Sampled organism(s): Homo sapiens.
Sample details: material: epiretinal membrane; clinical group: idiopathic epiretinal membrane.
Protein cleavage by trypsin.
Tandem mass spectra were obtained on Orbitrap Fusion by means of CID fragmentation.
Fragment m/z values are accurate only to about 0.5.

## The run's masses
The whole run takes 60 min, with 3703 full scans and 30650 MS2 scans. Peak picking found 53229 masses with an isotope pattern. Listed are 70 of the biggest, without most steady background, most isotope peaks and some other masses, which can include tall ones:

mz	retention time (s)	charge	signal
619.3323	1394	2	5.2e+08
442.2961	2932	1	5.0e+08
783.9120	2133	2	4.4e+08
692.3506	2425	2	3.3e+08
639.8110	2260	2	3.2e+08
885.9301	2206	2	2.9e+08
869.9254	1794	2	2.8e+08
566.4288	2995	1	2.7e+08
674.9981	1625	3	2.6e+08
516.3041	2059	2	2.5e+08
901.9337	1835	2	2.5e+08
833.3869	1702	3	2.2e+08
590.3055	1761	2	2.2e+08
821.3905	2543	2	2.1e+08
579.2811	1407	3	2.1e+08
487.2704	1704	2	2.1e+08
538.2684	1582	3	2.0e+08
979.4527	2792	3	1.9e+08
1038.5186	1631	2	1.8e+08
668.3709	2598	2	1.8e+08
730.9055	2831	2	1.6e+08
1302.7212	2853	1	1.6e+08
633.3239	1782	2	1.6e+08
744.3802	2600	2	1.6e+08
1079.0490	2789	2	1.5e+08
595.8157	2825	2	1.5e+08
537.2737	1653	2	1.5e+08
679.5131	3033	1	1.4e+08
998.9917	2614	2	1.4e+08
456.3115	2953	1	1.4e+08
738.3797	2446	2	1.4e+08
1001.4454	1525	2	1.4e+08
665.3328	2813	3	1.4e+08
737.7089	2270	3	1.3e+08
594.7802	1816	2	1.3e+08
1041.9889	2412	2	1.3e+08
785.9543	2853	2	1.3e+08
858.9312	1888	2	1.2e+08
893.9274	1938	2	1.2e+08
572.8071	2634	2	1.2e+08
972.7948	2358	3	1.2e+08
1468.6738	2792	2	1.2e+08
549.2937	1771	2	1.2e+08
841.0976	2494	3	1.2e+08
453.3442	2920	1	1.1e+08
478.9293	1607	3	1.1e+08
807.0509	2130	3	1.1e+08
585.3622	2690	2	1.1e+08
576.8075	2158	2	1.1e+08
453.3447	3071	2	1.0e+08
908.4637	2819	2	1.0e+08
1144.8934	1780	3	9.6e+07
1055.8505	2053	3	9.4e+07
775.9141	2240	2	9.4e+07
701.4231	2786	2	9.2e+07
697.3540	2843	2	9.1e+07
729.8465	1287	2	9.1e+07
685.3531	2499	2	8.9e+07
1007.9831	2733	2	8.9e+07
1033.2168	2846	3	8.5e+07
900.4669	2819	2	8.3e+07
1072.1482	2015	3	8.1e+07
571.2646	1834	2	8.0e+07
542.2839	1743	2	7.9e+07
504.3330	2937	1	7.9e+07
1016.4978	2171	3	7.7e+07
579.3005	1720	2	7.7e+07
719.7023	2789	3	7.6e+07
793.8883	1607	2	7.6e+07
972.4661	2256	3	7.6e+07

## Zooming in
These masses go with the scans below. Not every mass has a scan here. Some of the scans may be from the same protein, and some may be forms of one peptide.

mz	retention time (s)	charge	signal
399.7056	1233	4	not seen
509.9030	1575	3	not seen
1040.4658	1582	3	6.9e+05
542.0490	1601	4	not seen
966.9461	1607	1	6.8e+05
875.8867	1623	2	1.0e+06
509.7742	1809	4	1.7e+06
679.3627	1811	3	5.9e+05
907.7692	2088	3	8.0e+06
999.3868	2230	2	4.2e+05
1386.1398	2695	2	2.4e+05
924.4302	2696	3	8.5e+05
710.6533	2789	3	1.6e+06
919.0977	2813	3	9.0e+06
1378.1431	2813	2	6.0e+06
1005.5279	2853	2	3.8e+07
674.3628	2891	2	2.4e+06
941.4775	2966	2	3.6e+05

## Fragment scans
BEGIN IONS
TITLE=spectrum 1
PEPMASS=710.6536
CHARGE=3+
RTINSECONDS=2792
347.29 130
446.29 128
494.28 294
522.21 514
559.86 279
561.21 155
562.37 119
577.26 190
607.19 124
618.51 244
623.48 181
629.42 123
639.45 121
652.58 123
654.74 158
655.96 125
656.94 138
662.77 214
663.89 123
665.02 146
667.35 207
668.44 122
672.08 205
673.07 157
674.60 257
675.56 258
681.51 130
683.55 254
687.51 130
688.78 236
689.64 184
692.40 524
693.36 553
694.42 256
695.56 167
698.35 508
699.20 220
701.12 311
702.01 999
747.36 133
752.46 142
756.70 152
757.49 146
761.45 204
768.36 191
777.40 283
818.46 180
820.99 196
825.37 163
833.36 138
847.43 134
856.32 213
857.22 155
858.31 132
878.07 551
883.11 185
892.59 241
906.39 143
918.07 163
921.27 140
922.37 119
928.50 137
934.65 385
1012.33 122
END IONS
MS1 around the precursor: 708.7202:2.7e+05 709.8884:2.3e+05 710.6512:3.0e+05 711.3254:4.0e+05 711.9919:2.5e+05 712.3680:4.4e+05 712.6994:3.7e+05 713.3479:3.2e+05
Peak identities:
| m/z | ion |
|---|---|
| 347.29 | y3 +ATR |
| 446.29 | y4 +V |
| 577.26 | y5 +M |
| 928.50 | y8 +SIE(na) |
| 522.21 | y9(2+) +D |
| 692.40 | y13(2+) |
| 820.99 | y15(2+) +QE |
| 878.07 | y16(2+) +N |
| 934.65 | y17(2+) +L |
| 747.36 | b6 |
| 702.01 | b13(2+) |
| 777.40 | b14(2+) +E(na) |
| 892.59 | b16(2+) +MV |
Shortlist:
  DFLNQEGADPDSIEMVATR and a sodium ion in place of a proton (+21.982 Da), position not fixed by the fragments, probable, 90%

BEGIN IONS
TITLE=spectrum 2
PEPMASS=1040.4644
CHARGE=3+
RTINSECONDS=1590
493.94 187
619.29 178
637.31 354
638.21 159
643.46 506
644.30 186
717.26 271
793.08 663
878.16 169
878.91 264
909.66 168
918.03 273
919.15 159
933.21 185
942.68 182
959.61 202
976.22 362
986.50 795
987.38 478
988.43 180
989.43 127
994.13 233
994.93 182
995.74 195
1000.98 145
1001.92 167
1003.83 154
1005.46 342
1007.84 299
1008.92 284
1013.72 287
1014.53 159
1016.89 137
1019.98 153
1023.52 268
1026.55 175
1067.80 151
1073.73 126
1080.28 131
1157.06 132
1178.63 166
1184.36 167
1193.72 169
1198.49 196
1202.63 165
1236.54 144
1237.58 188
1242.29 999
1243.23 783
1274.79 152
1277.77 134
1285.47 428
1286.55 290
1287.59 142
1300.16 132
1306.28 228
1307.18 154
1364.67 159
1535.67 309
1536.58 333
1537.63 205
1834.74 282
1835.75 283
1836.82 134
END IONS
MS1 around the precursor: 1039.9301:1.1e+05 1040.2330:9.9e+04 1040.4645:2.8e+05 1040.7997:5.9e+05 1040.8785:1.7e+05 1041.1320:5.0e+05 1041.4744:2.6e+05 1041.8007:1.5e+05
Peak identities:
| m/z | ion |
|---|---|
| 717.26 | y7 |
| 986.50 | y10 +P(ox)GV |
| 493.94 | y10(2+) |
| 1285.47 | y13 +P(ox)GE |
| 643.46 | y13(2+) |
| 793.08 | y16(2+) +P(ox)GE |
| 942.68 | y19(2+) +QGN |
| 1157.06 | y23(2+) |
| 1242.29 | y25(2+) +P(ox)G |
| 1277.77 | y26(2+) +A |
| 1306.28 | y27(2+) +G |
| 637.31 | b8 |
| 1236.54 | b14 |
| 1364.67 | b15 +Q |
| 1535.67 | b17 +GN |
| 1834.74 | b20 +P(ox)GE |
| 918.03 | b20(2+) |
| 619.29 | b8-H2O |
| 994.13 | b22-H2O(2+) |
| 638.21 | b8+i |
| 987.38 | y10+i |
| 1286.55 | y13+i |
| 1536.58 | b17+i |
| 1835.75 | b20+i |
Shortlist:
  GP(ox)P(ox)GPAGAP(ox)GPQGFQGNP(ox)GEP(ox)GEP(ox)GVSGPM(ox)GPR, outside chance, 35%
  something else, favoured, 65%

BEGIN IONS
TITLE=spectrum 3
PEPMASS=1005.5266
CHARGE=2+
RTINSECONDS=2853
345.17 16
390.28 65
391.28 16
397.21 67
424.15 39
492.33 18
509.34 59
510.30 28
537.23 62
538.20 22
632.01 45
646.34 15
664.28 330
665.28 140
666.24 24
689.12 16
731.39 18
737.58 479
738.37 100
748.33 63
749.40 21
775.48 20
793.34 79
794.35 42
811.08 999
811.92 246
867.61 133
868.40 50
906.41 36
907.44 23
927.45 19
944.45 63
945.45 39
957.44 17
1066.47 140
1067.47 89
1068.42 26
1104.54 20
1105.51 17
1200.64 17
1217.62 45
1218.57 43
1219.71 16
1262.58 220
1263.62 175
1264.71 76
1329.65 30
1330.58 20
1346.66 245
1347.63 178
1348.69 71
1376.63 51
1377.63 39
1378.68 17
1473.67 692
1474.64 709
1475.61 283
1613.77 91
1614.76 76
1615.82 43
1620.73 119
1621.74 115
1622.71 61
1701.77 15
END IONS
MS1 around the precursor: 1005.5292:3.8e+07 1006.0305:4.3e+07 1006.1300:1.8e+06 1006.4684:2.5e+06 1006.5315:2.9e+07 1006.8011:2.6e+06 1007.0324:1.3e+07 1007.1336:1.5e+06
Peak identities:
| m/z | ion |
|---|---|
| 397.21 | y3 +SYK |
| 664.28 | y6 +PGI |
| 793.34 | y7 +E |
| 906.41 | y8 +L |
| 1066.47 | y9 +C(cam) |
| 1262.58 | y11 +PV |
| 632.01 | y11(2+) |
| 1376.63 | y12 +N |
| 1473.67 | y13 +P |
| 737.58 | y13(2+) |
| 1620.73 | y14 +F |
| 811.08 | y14(2+) |
| 867.61 | y15(2+) +I |
| 390.28 | b3 +YLI |
| 537.23 | b4 +F |
| 748.33 | b6 +PN |
| 944.45 | b8 +PV |
| 1104.54 | b9 +C(cam) |
| 1217.62 | b10 +L |
| 1346.66 | b11 +E |
| 1613.77 | b14 +PGI |
| 731.39 | b6-NH3 |
| 927.45 | b8-NH3 |
| 1329.65 | b11-NH3 |
| 509.34 | a4 |
| 391.28 | b3+i |
| 538.20 | b4+i |
| 665.28 | y6+i |
| 749.40 | b6+i |
| 794.35 | y7+i |
| 907.44 | y8+i |
| 945.45 | b8+i |
| 1067.47 | y9+i |
| 1105.51 | b9+i |
| 1218.57 | b10+i |
| 1263.62 | y11+i |
| 1330.58 | b11-NH3+i |
| 1347.63 | b11+i |
| 1377.63 | y12+i |
| 1474.64 | y13+i |
| 1614.76 | b14+i |
| 1621.74 | y14+i |
Shortlist:
  YLIFPNPVC(cam)LEPGISYK, secure, 99%

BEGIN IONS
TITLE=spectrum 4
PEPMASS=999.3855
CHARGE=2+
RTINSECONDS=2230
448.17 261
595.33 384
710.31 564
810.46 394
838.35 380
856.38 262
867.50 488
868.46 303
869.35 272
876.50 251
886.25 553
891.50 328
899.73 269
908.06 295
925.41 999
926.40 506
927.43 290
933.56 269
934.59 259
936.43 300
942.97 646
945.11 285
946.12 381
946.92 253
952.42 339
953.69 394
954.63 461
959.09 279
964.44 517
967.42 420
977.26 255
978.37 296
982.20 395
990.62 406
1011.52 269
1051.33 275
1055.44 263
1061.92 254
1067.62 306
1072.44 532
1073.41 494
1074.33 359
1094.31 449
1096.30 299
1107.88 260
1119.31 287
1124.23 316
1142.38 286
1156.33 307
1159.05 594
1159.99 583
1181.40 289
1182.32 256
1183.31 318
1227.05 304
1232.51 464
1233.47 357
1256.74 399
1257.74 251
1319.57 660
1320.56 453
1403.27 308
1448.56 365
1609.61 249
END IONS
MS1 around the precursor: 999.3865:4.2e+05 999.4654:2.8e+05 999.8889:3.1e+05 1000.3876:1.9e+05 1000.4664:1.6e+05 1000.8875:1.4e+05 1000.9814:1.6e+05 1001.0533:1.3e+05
Peak identities:
| m/z | ion |
|---|---|
| 448.17 | y3 +C(cam)IR |
| 595.33 | y4 +F |
| 710.31 | y5 +D |
| 838.35 | y6 +Q |
| 925.41 | y7 +S |
| 1072.44 | y8 +F |
| 1232.51 | y9 +C(cam) |
| 1319.57 | y10 +S |
| 1448.56 | y11 +E |
| 1142.38 | b10-H2O |
| 1055.44 | y8-NH3 or b9-H2O |
| 990.62 | p-H2O(2+) |
| 926.40 | y7+i |
| 1233.47 | y9+i |
| 1320.56 | y10+i |
Shortlist:
  C(cam)GATC(cam)ESC(cam)FSQDFC(cam)IR, secure, 99%

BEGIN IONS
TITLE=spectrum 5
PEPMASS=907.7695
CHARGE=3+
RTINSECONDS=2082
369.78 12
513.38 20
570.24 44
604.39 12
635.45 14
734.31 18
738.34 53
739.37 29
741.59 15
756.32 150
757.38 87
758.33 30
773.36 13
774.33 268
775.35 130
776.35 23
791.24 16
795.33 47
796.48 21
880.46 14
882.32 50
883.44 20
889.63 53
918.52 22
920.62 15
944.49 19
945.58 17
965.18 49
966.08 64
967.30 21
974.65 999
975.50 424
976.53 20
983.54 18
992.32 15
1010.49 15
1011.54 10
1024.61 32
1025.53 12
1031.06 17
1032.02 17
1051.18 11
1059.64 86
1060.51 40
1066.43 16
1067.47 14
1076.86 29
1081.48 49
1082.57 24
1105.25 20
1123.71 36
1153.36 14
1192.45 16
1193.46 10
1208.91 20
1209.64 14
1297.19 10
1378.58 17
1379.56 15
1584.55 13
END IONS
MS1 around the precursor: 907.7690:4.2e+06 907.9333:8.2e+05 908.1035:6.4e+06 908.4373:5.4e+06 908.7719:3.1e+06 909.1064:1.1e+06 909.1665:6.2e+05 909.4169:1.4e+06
Peak identities:
| m/z | ion |
|---|---|
| 513.38 | y5 |
| 570.24 | y6 +G |
| 738.34 | y8 +PA |
| 795.33 | y9 +G |
| 882.32 | y10 +S |
| 889.63 | y20(2+) |
| 974.65 | y22(2+) +P(ox)G |
| 1059.64 | y24(2+) +GL |
| 1123.71 | y25(2+) +Q |
| 774.33 | b8 |
| 756.32 | b8-H2O |
| 739.37 | y8+i |
| 757.38 | b8-H2O+i |
| 775.35 | b8+i |
| 796.48 | y9+i |
| 883.44 | y10+i |
Shortlist:
  GFTGLQGLP(ox)GP(ox)P(ox)GPSGDQGASGPAGPSGPR, outside chance, 35%
  GFTGLQGLP(ox)GPP(ox)GP(ox)SGDQGASGPAGPSGPR, outside chance, 5%
  something else, uncertain, 60%

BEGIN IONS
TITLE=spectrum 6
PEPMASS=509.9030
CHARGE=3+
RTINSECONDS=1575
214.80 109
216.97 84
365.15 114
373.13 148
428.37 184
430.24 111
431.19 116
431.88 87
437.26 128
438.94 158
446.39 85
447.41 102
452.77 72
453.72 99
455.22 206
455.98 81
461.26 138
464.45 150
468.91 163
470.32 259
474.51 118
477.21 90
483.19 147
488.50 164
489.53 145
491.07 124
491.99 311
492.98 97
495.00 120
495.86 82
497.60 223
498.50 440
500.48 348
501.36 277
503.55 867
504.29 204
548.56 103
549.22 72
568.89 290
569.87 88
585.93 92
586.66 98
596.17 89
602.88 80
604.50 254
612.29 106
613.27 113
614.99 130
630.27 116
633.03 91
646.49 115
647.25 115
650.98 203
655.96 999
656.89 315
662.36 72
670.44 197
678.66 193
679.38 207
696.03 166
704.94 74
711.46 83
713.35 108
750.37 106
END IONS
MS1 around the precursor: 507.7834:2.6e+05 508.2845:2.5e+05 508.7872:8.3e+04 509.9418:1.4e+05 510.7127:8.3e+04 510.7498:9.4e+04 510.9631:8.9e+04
Peak identities:
| m/z | ion |
|---|---|
| 428.37 | y3 +PRR |
| 630.27 | y5 +SD |
| 438.94 | y7(2+) +MD |
| 568.89 | y9(2+) +FI |
| 655.96 | y11(2+) +SS |
| 713.35 | y12(2+) +D |
| 216.97 | b2 +TD |
| 373.13 | b4-H2O or y6(2+) |
| 612.29 | y10(2+) or y5-H2O |
| 503.55 | p-H2O(3+) |
Shortlist:
  TDSSFIMDSDPRR picked at isotope +1, secure, 99%

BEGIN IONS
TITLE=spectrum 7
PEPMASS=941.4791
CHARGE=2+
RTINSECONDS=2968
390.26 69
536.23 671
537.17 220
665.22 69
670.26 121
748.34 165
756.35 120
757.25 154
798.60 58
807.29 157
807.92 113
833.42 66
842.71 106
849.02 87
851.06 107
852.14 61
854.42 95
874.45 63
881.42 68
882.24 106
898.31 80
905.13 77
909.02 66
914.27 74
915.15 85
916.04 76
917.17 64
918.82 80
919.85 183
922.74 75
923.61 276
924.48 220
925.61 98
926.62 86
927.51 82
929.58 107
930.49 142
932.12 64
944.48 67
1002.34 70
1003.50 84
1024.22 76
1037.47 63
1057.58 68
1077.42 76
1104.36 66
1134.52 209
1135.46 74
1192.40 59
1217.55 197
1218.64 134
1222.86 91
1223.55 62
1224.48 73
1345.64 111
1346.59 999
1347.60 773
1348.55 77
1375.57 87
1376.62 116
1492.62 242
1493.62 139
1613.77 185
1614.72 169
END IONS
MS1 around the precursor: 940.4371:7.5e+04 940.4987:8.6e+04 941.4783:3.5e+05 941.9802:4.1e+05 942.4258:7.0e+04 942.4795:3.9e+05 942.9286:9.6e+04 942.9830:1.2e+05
Compared with scan 3, the neutral mass is about 128.10 Da lighter. Recurring here: that scan's b3, b6, b8, b9, b10, b11 and b14. Moved by the same mass: that scan's y6 to 536.23 (y5 here), y7 to 665.22 (y6 here), y11 to 1134.52 (y10 here), y13 to 1345.64 (y12 here), y14 to 1492.62 (y13 here).
Peak identities:
| m/z | ion |
|---|---|
| 536.23 | y5 |
| 665.22 | y6 +E |
| 1037.47 | y9 +VC(cam)L |
| 1134.52 | y10 +P |
| 1345.64 | y12 +PN |
| 1492.62 | y13 +F |
| 390.26 | b3 +YLI |
| 748.34 | b6 +FPN |
| 944.48 | b8 +PV |
| 1104.36 | b9 +C(cam) |
| 1217.55 | b10 +L |
| 1346.59 | b11 +E |
| 1613.77 | b14 +PGI |
| 1135.46 | y10+i |
| 1218.64 | b10+i |
| 1347.60 | b11+i |
| 1493.62 | y13+i |
| 1614.72 | b14+i |
Shortlist:
  YLIFPNPVC(cam)LEPGISY, secure, 99%

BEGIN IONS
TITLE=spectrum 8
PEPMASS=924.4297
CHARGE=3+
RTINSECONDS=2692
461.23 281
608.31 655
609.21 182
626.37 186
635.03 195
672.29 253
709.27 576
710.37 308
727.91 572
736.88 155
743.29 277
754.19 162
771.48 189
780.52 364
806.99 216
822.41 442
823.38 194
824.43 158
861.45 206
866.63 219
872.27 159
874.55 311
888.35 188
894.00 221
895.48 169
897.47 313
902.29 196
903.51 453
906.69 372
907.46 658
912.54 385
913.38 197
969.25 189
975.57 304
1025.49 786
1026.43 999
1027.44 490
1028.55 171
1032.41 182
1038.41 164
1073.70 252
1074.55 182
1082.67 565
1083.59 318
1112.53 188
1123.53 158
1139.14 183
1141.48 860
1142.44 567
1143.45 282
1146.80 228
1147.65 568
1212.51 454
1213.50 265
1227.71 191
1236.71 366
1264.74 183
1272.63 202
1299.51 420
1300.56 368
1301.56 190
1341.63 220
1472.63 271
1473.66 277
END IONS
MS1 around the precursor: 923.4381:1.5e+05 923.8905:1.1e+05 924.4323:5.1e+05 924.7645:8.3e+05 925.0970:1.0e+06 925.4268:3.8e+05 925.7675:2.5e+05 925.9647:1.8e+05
Peak identities:
| m/z | ion |
|---|---|
| 461.23 | y4 |
| 608.31 | y5 +F |
| 709.27 | y6 +T |
| 822.41 | y7 +L |
| 1026.43 | y9 +GM(ox) |
| 1141.48 | y10 +D |
| 1212.51 | y11 +A |
| 1299.51 | y12 +S |
| 626.37 | b6 |
| 912.54 | b9 +QSA |
| 1025.49 | b10 +L |
| 1112.53 | b11 +S |
| 1272.63 | b12 +C(cam) |
| 1472.63 | b14 +SL |
| 736.88 | b14(2+) |
| 780.52 | b15(2+) +S |
| 975.57 | b19(2+) |
| 1032.41 | b20(2+) +L |
| 1082.67 | b21(2+) +T |
| 1264.74 | b24(2+) +FC(cam)G |
| 1123.53 | y10-H2O |
| 895.48 | b9-NH3 |
| 1341.63 | b13-H2O |
| 727.91 | b14-H2O(2+) |
| 771.48 | b15-H2O(2+) |
| 806.99 | b16-H2O(2+) |
| 1073.70 | y20(2+) or b21-H2O(2+) |
| 710.37 | y6+i |
| 913.38 | b9+i |
| 1027.44 | y9+i |
| 1142.44 | y10+i |
| 1213.50 | y11+i |
| 1300.56 | y12+i |
| 1473.66 | b14+i |
Shortlist:
  LPSNVDQSALSC(cam)SLSADGM(ox)LTFC(cam)GPK, secure, 99%

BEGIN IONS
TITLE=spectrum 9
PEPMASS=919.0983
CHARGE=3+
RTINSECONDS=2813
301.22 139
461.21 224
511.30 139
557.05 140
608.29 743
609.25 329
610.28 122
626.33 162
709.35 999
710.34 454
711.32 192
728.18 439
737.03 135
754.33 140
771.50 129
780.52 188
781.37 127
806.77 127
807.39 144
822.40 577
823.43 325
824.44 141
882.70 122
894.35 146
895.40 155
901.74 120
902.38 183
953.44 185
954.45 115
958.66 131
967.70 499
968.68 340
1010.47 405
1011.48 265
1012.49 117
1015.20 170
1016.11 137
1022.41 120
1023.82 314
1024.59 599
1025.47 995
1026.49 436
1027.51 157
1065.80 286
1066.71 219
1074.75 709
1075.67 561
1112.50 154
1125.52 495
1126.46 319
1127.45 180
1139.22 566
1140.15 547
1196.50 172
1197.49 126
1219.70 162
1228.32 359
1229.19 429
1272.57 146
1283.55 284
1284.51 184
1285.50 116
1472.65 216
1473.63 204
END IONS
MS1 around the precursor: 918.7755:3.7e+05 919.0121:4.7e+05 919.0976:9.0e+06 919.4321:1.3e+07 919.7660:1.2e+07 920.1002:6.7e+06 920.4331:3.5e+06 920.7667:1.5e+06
Compared with scan 8, this peptide measures about 15.99 Da lighter. The peaks in common include that scan's b12, b14, b14(2+), b15(2+), y4, y5, y6 and y7. Moved by the same mass, divided by the ion's charge: scan 8's b19(2+) to 967.70, b21(2+) to 1074.75, y9 to 1010.47, y10 to 1125.52, y11 to 1196.50.
Peak identities:
| m/z | ion |
|---|---|
| 301.22 | y3 +GPK |
| 461.21 | y4 +C(cam) |
| 608.29 | y5 +F |
| 709.35 | y6 +T |
| 822.40 | y7 +L |
| 953.44 | y8 +M |
| 1010.47 | y9 +G |
| 1125.52 | y10 +D |
| 1196.50 | y11 +A |
| 1283.55 | y12 +S |
| 511.30 | b5 |
| 626.33 | b6 +D |
| 754.33 | b7 +Q |
| 1025.47 | b10 +SAL |
| 1112.50 | b11 +S |
| 1272.57 | b12 +C(cam) |
| 1472.65 | b14 +SL |
| 737.03 | b14(2+) |
| 780.52 | b15(2+) +S |
| 902.38 | b18(2+) +ADG |
| 967.70 | b19(2+) +M |
| 1023.82 | b20(2+) +L |
| 1074.75 | b21(2+) +T |
| 1228.32 | b23(2+) +FC(cam) |
| 894.35 | b9-H2O |
| 895.40 | b9-NH3 |
| 771.50 | b15-H2O(2+) |
| 1015.20 | b20-H2O(2+) |
| 1139.22 | b22-H2O(2+) |
| 1065.80 | y20(2+) or b21-H2O(2+) |
| 609.25 | y5+i |
| 710.34 | y6+i |
| 823.43 | y7+i |
| 954.45 | y8+i |
| 1011.48 | y9+i |
| 1026.49 | b10+i |
| 1126.46 | y10+i |
| 1197.49 | y11+i |
| 1284.51 | y12+i |
| 1473.63 | b14+i |
Shortlist:
  LPSNVDQSALSC(cam)SLSADGMLTFC(cam)GPK, secure, 99%

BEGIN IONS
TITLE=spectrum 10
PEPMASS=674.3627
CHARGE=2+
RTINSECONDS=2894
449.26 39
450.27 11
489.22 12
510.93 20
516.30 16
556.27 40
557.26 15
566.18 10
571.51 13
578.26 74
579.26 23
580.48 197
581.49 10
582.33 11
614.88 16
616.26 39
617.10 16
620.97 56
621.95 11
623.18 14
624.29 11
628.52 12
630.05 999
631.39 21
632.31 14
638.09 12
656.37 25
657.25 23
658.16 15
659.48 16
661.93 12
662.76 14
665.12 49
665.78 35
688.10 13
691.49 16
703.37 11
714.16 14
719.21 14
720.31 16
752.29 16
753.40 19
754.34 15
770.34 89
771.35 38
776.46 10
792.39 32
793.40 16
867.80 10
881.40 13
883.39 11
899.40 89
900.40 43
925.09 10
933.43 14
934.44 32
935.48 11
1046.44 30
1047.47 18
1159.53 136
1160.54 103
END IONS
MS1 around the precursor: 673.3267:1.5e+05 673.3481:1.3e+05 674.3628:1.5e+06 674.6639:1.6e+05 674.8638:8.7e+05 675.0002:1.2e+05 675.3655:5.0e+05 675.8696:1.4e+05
Peak identities:
| m/z | ion |
|---|---|
| 449.26 | y4 |
| 578.26 | y5 +E |
| 792.39 | y7 +TL |
| 556.27 | b5 |
| 657.25 | b6 +T |
| 770.34 | b7 +L |
| 899.40 | b8 +E |
| 1046.44 | b9 +F |
| 1159.53 | b10 +L |
| 450.27 | y4+i |
| 557.26 | b5+i |
| 579.26 | y5+i |
| 771.35 | b7+i |
| 793.40 | y7+i |
| 900.40 | b8+i |
| 1047.47 | b9+i |
| 1160.54 | b10+i |
Shortlist:
  LQEGQTLEFLVA, secure, 99%

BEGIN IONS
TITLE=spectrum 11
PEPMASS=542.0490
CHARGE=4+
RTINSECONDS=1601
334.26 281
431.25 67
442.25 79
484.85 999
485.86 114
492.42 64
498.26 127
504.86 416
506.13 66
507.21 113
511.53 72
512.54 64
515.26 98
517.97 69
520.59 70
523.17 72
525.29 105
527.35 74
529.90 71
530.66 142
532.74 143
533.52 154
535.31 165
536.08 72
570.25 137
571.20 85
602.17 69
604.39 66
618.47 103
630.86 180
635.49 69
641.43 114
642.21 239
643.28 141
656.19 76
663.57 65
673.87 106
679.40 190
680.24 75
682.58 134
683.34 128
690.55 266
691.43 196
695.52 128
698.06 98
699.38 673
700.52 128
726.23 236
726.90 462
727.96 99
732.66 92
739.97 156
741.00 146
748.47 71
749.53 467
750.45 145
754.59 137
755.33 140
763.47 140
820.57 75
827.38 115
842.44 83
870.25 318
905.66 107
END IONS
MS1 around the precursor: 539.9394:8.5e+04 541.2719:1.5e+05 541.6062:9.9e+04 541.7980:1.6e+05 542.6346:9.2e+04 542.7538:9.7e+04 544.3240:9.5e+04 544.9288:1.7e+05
Peak identities:
| m/z | ion |
|---|---|
| 431.25 | y4 |
| 695.52 | y12(2+) |
| 820.57 | y14(2+) +YS |
| 870.25 | y15(2+) +V |
| 905.66 | y16(2+) +A |
| 525.29 | b5 |
| 749.53 | b13(2+) |
Shortlist:
  KIIAVYSGHQWVDVHGVQK picked at isotope +1, secure, 99%

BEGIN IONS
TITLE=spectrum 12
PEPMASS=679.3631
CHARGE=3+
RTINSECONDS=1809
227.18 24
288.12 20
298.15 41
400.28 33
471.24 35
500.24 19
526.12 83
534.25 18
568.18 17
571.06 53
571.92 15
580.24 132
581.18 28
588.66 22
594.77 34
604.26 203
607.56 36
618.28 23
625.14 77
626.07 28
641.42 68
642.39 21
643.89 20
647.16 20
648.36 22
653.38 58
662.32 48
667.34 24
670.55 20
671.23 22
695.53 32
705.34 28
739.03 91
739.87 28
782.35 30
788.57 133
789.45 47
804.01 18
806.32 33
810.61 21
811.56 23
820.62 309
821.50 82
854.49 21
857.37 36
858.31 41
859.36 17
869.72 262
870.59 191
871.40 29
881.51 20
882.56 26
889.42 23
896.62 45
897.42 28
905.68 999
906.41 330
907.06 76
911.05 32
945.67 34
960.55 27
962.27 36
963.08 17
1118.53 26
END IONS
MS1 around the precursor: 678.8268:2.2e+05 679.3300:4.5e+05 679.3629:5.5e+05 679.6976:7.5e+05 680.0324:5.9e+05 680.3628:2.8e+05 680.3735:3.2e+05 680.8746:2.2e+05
Peak identities:
| m/z | ion |
|---|---|
| 667.34 | y6 |
| 782.35 | y7 +D |
| 695.53 | y12(2+) |
| 739.03 | y13(2+) +S |
| 820.62 | y14(2+) +Y |
| 869.72 | y15(2+) +V |
| 580.24 | y15(3+) |
| 905.68 | y16(2+) +A |
| 604.26 | y16(3+) |
| 962.27 | y17(2+) +I |
| 227.18 | b2 +II |
| 298.15 | b3 +A |
| 945.67 | b17(2+) |
| 526.12 | y9-NH3(2+) |
Shortlist:
  IIAVYSGHQWVDVHGVQK, secure, 99%

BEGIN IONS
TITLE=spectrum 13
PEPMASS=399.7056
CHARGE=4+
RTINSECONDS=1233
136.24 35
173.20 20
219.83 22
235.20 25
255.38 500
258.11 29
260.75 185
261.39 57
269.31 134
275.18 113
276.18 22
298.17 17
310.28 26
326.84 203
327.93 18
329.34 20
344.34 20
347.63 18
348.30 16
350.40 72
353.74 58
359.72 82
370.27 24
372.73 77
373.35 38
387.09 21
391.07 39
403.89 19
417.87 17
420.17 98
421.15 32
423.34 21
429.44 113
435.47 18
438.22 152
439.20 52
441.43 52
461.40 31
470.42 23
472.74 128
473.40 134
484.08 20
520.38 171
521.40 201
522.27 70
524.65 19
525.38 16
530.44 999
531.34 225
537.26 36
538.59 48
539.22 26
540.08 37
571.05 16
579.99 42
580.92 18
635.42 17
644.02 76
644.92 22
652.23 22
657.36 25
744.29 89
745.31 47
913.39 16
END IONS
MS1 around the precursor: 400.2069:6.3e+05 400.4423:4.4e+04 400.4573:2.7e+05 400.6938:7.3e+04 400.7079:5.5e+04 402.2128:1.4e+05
Peak identities:
| m/z | ion |
|---|---|
| 310.28 | y2 +YK |
| 423.34 | y3 +L |
| 520.38 | y4 +P |
| 260.75 | y4(2+) |
| 657.36 | y5 +H |
| 744.29 | y6 +S |
| 372.73 | y6(2+) |
| 429.44 | y7(2+) +I |
| 472.74 | y8(2+) +S |
| 530.44 | y9(2+) +D |
| 579.99 | y10(2+) +V |
| 275.18 | b2 +HH |
| 438.22 | b3 +Y |
| 219.83 | b3(2+) |
| 537.26 | b4 +V |
| 269.31 | b4(2+) |
| 652.23 | b5 +D |
| 326.84 | b5(2+) |
| 370.27 | b6(2+) +S |
| 470.42 | b8(2+) +IS |
| 359.72 | b9(3+) +H |
| 644.02 | b11(2+) +PL |
| 521.40 | y9-H2O(2+) |
| 420.17 | b3-H2O |
| 136.24 | immonium Y |
| 421.15 | b3-H2O+i |
| 439.20 | b3+i |
| 745.31 | y6+i |
Shortlist:
  HHYVDSISHPLYK, secure, 99%

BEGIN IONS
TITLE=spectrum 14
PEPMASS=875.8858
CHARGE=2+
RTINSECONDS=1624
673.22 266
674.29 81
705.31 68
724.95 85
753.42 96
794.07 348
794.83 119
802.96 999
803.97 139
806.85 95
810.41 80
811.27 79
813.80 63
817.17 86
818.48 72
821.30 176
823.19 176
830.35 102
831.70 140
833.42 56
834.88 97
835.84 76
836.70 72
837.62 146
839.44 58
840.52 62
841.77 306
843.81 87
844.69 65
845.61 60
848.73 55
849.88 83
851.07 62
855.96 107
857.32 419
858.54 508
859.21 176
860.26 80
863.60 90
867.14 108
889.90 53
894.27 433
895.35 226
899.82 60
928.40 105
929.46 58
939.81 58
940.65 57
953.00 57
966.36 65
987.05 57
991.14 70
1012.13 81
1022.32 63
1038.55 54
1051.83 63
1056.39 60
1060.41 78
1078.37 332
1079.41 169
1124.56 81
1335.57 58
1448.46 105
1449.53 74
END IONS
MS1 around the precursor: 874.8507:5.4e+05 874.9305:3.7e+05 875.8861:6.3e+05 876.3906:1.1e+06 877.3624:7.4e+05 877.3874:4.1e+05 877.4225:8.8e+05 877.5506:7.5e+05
Peak identities:
| m/z | ion |
|---|---|
| 673.22 | y6 |
| 857.32 | y8 +PS |
| 928.40 | y9 +A |
| 1056.39 | y10 +Q |
| 823.19 | b7 |
| 894.27 | b8 +A |
| 1078.37 | b10 +PS |
| 1335.57 | b12 +PC(cam) |
| 1448.46 | b13 +L |
| 724.95 | b13(2+) |
| 753.42 | b14(2+) +G |
| 802.96 | b15(2+) +V |
| 1060.41 | b10-H2O |
| 867.14 | p-H2O(2+) |
| 674.29 | y6+i |
| 895.35 | b8+i |
| 929.46 | y9+i |
| 1079.41 | b10+i |
| 1449.53 | b13+i |
Shortlist:
  HQGPC(cam)DQAPSPC(cam)LGVQ, secure, 99%

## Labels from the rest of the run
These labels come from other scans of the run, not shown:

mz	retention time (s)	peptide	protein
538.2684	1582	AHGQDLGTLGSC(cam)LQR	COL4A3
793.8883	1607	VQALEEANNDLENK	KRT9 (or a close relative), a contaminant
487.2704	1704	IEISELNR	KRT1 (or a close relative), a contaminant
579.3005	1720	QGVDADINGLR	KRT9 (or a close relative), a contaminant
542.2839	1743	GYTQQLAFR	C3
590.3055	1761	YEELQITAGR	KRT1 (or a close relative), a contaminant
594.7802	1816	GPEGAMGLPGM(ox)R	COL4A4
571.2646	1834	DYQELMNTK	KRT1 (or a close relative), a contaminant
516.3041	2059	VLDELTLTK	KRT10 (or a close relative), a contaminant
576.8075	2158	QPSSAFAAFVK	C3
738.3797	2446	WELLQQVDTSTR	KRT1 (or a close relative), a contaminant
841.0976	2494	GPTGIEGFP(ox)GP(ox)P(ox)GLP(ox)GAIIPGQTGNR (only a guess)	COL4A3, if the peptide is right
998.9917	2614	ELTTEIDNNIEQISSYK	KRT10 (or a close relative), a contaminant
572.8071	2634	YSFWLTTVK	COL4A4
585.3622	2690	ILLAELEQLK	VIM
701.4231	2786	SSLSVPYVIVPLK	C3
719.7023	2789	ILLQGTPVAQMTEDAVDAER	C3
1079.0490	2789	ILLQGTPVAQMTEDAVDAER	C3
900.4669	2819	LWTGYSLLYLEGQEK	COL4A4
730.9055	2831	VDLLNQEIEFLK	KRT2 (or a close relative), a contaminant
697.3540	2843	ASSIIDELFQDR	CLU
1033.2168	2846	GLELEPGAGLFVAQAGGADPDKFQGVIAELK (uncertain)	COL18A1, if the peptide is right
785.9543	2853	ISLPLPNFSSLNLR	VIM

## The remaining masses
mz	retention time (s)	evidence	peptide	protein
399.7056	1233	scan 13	HHYVDSISHPLYK	NDP
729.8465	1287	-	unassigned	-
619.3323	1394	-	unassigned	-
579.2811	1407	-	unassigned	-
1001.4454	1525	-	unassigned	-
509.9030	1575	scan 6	TDSSFIMDSDPRR picked at isotope +1	NDP
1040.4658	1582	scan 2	GP(ox)P(ox)GPAGAP(ox)GPQGFQGNP(ox)GEP(ox)GEP(ox)GVSGPM(ox)GPR (only a guess)	COL2A1, if the peptide is right
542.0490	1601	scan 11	KIIAVYSGHQWVDVHGVQK picked at isotope +1	PRSS35
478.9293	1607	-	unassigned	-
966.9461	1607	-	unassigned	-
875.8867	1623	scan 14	HQGPC(cam)DQAPSPC(cam)LGVQ	AGRN
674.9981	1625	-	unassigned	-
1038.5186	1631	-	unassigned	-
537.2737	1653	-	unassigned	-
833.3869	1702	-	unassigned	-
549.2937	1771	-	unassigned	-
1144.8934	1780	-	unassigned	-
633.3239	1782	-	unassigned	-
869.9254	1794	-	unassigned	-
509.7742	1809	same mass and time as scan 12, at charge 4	IIAVYSGHQWVDVHGVQK	PRSS35
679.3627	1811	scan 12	IIAVYSGHQWVDVHGVQK	PRSS35
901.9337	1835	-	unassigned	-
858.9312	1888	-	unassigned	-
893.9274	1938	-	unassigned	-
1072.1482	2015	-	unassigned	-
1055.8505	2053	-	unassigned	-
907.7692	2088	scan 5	GFTGLQGLP(ox)GP(ox)P(ox)GPSGDQGASGPAGPSGPR (only a guess)	COL2A1, if the peptide is right
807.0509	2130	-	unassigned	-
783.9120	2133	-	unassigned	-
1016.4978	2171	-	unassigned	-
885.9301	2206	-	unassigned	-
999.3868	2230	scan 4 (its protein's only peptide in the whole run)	C(cam)GATC(cam)ESC(cam)FSQDFC(cam)IR	RSPO4 (rests on one peptide)
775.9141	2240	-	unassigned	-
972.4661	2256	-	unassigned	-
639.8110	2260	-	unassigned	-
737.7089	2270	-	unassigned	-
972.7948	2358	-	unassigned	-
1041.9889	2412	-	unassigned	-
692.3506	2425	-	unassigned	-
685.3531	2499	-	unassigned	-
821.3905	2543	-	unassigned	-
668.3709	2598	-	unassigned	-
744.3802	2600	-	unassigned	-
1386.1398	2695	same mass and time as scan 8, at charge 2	LPSNVDQSALSC(cam)SLSADGM(ox)LTFC(cam)GPK	CRYAA
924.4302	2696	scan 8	LPSNVDQSALSC(cam)SLSADGM(ox)LTFC(cam)GPK	CRYAA
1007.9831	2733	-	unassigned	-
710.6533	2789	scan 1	DFLNQEGADPDSIEMVATR, carrying a sodium ion in place of a proton (+21.982 Da) at an undetermined site	LAMB2
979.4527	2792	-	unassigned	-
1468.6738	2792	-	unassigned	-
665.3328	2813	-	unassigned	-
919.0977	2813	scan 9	LPSNVDQSALSC(cam)SLSADGMLTFC(cam)GPK	CRYAA
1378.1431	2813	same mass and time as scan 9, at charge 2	LPSNVDQSALSC(cam)SLSADGMLTFC(cam)GPK	CRYAA
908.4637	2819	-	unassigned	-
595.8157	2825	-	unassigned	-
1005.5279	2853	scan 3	YLIFPNPVC(cam)LEPGISYK	LAMB2
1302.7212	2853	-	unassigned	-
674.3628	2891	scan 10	LQEGQTLEFLVA	LAMB2
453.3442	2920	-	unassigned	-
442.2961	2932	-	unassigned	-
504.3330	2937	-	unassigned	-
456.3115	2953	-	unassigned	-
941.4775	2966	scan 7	YLIFPNPVC(cam)LEPGISY	LAMB2
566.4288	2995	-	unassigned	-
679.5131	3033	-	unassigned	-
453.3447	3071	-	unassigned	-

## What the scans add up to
- Scans 1, 3, 7 and 10: 4 peptides of Laminin subunit beta-2 (LAMB2, P55268). These scans cover residues 602-613, 674-690 and 1521-1539 of its 1798 residues.
- Scans 6 and 13: 2 peptides of Norrin (NDP, Q00604). These scans cover residues 26-38 and 42-54 of its 133 residues.
- Scans 11 and 12: 2 peptides of Inactive serine protease 35 (PRSS35, Q8N3Z0). These scans cover residues 365-383 of its 413 residues.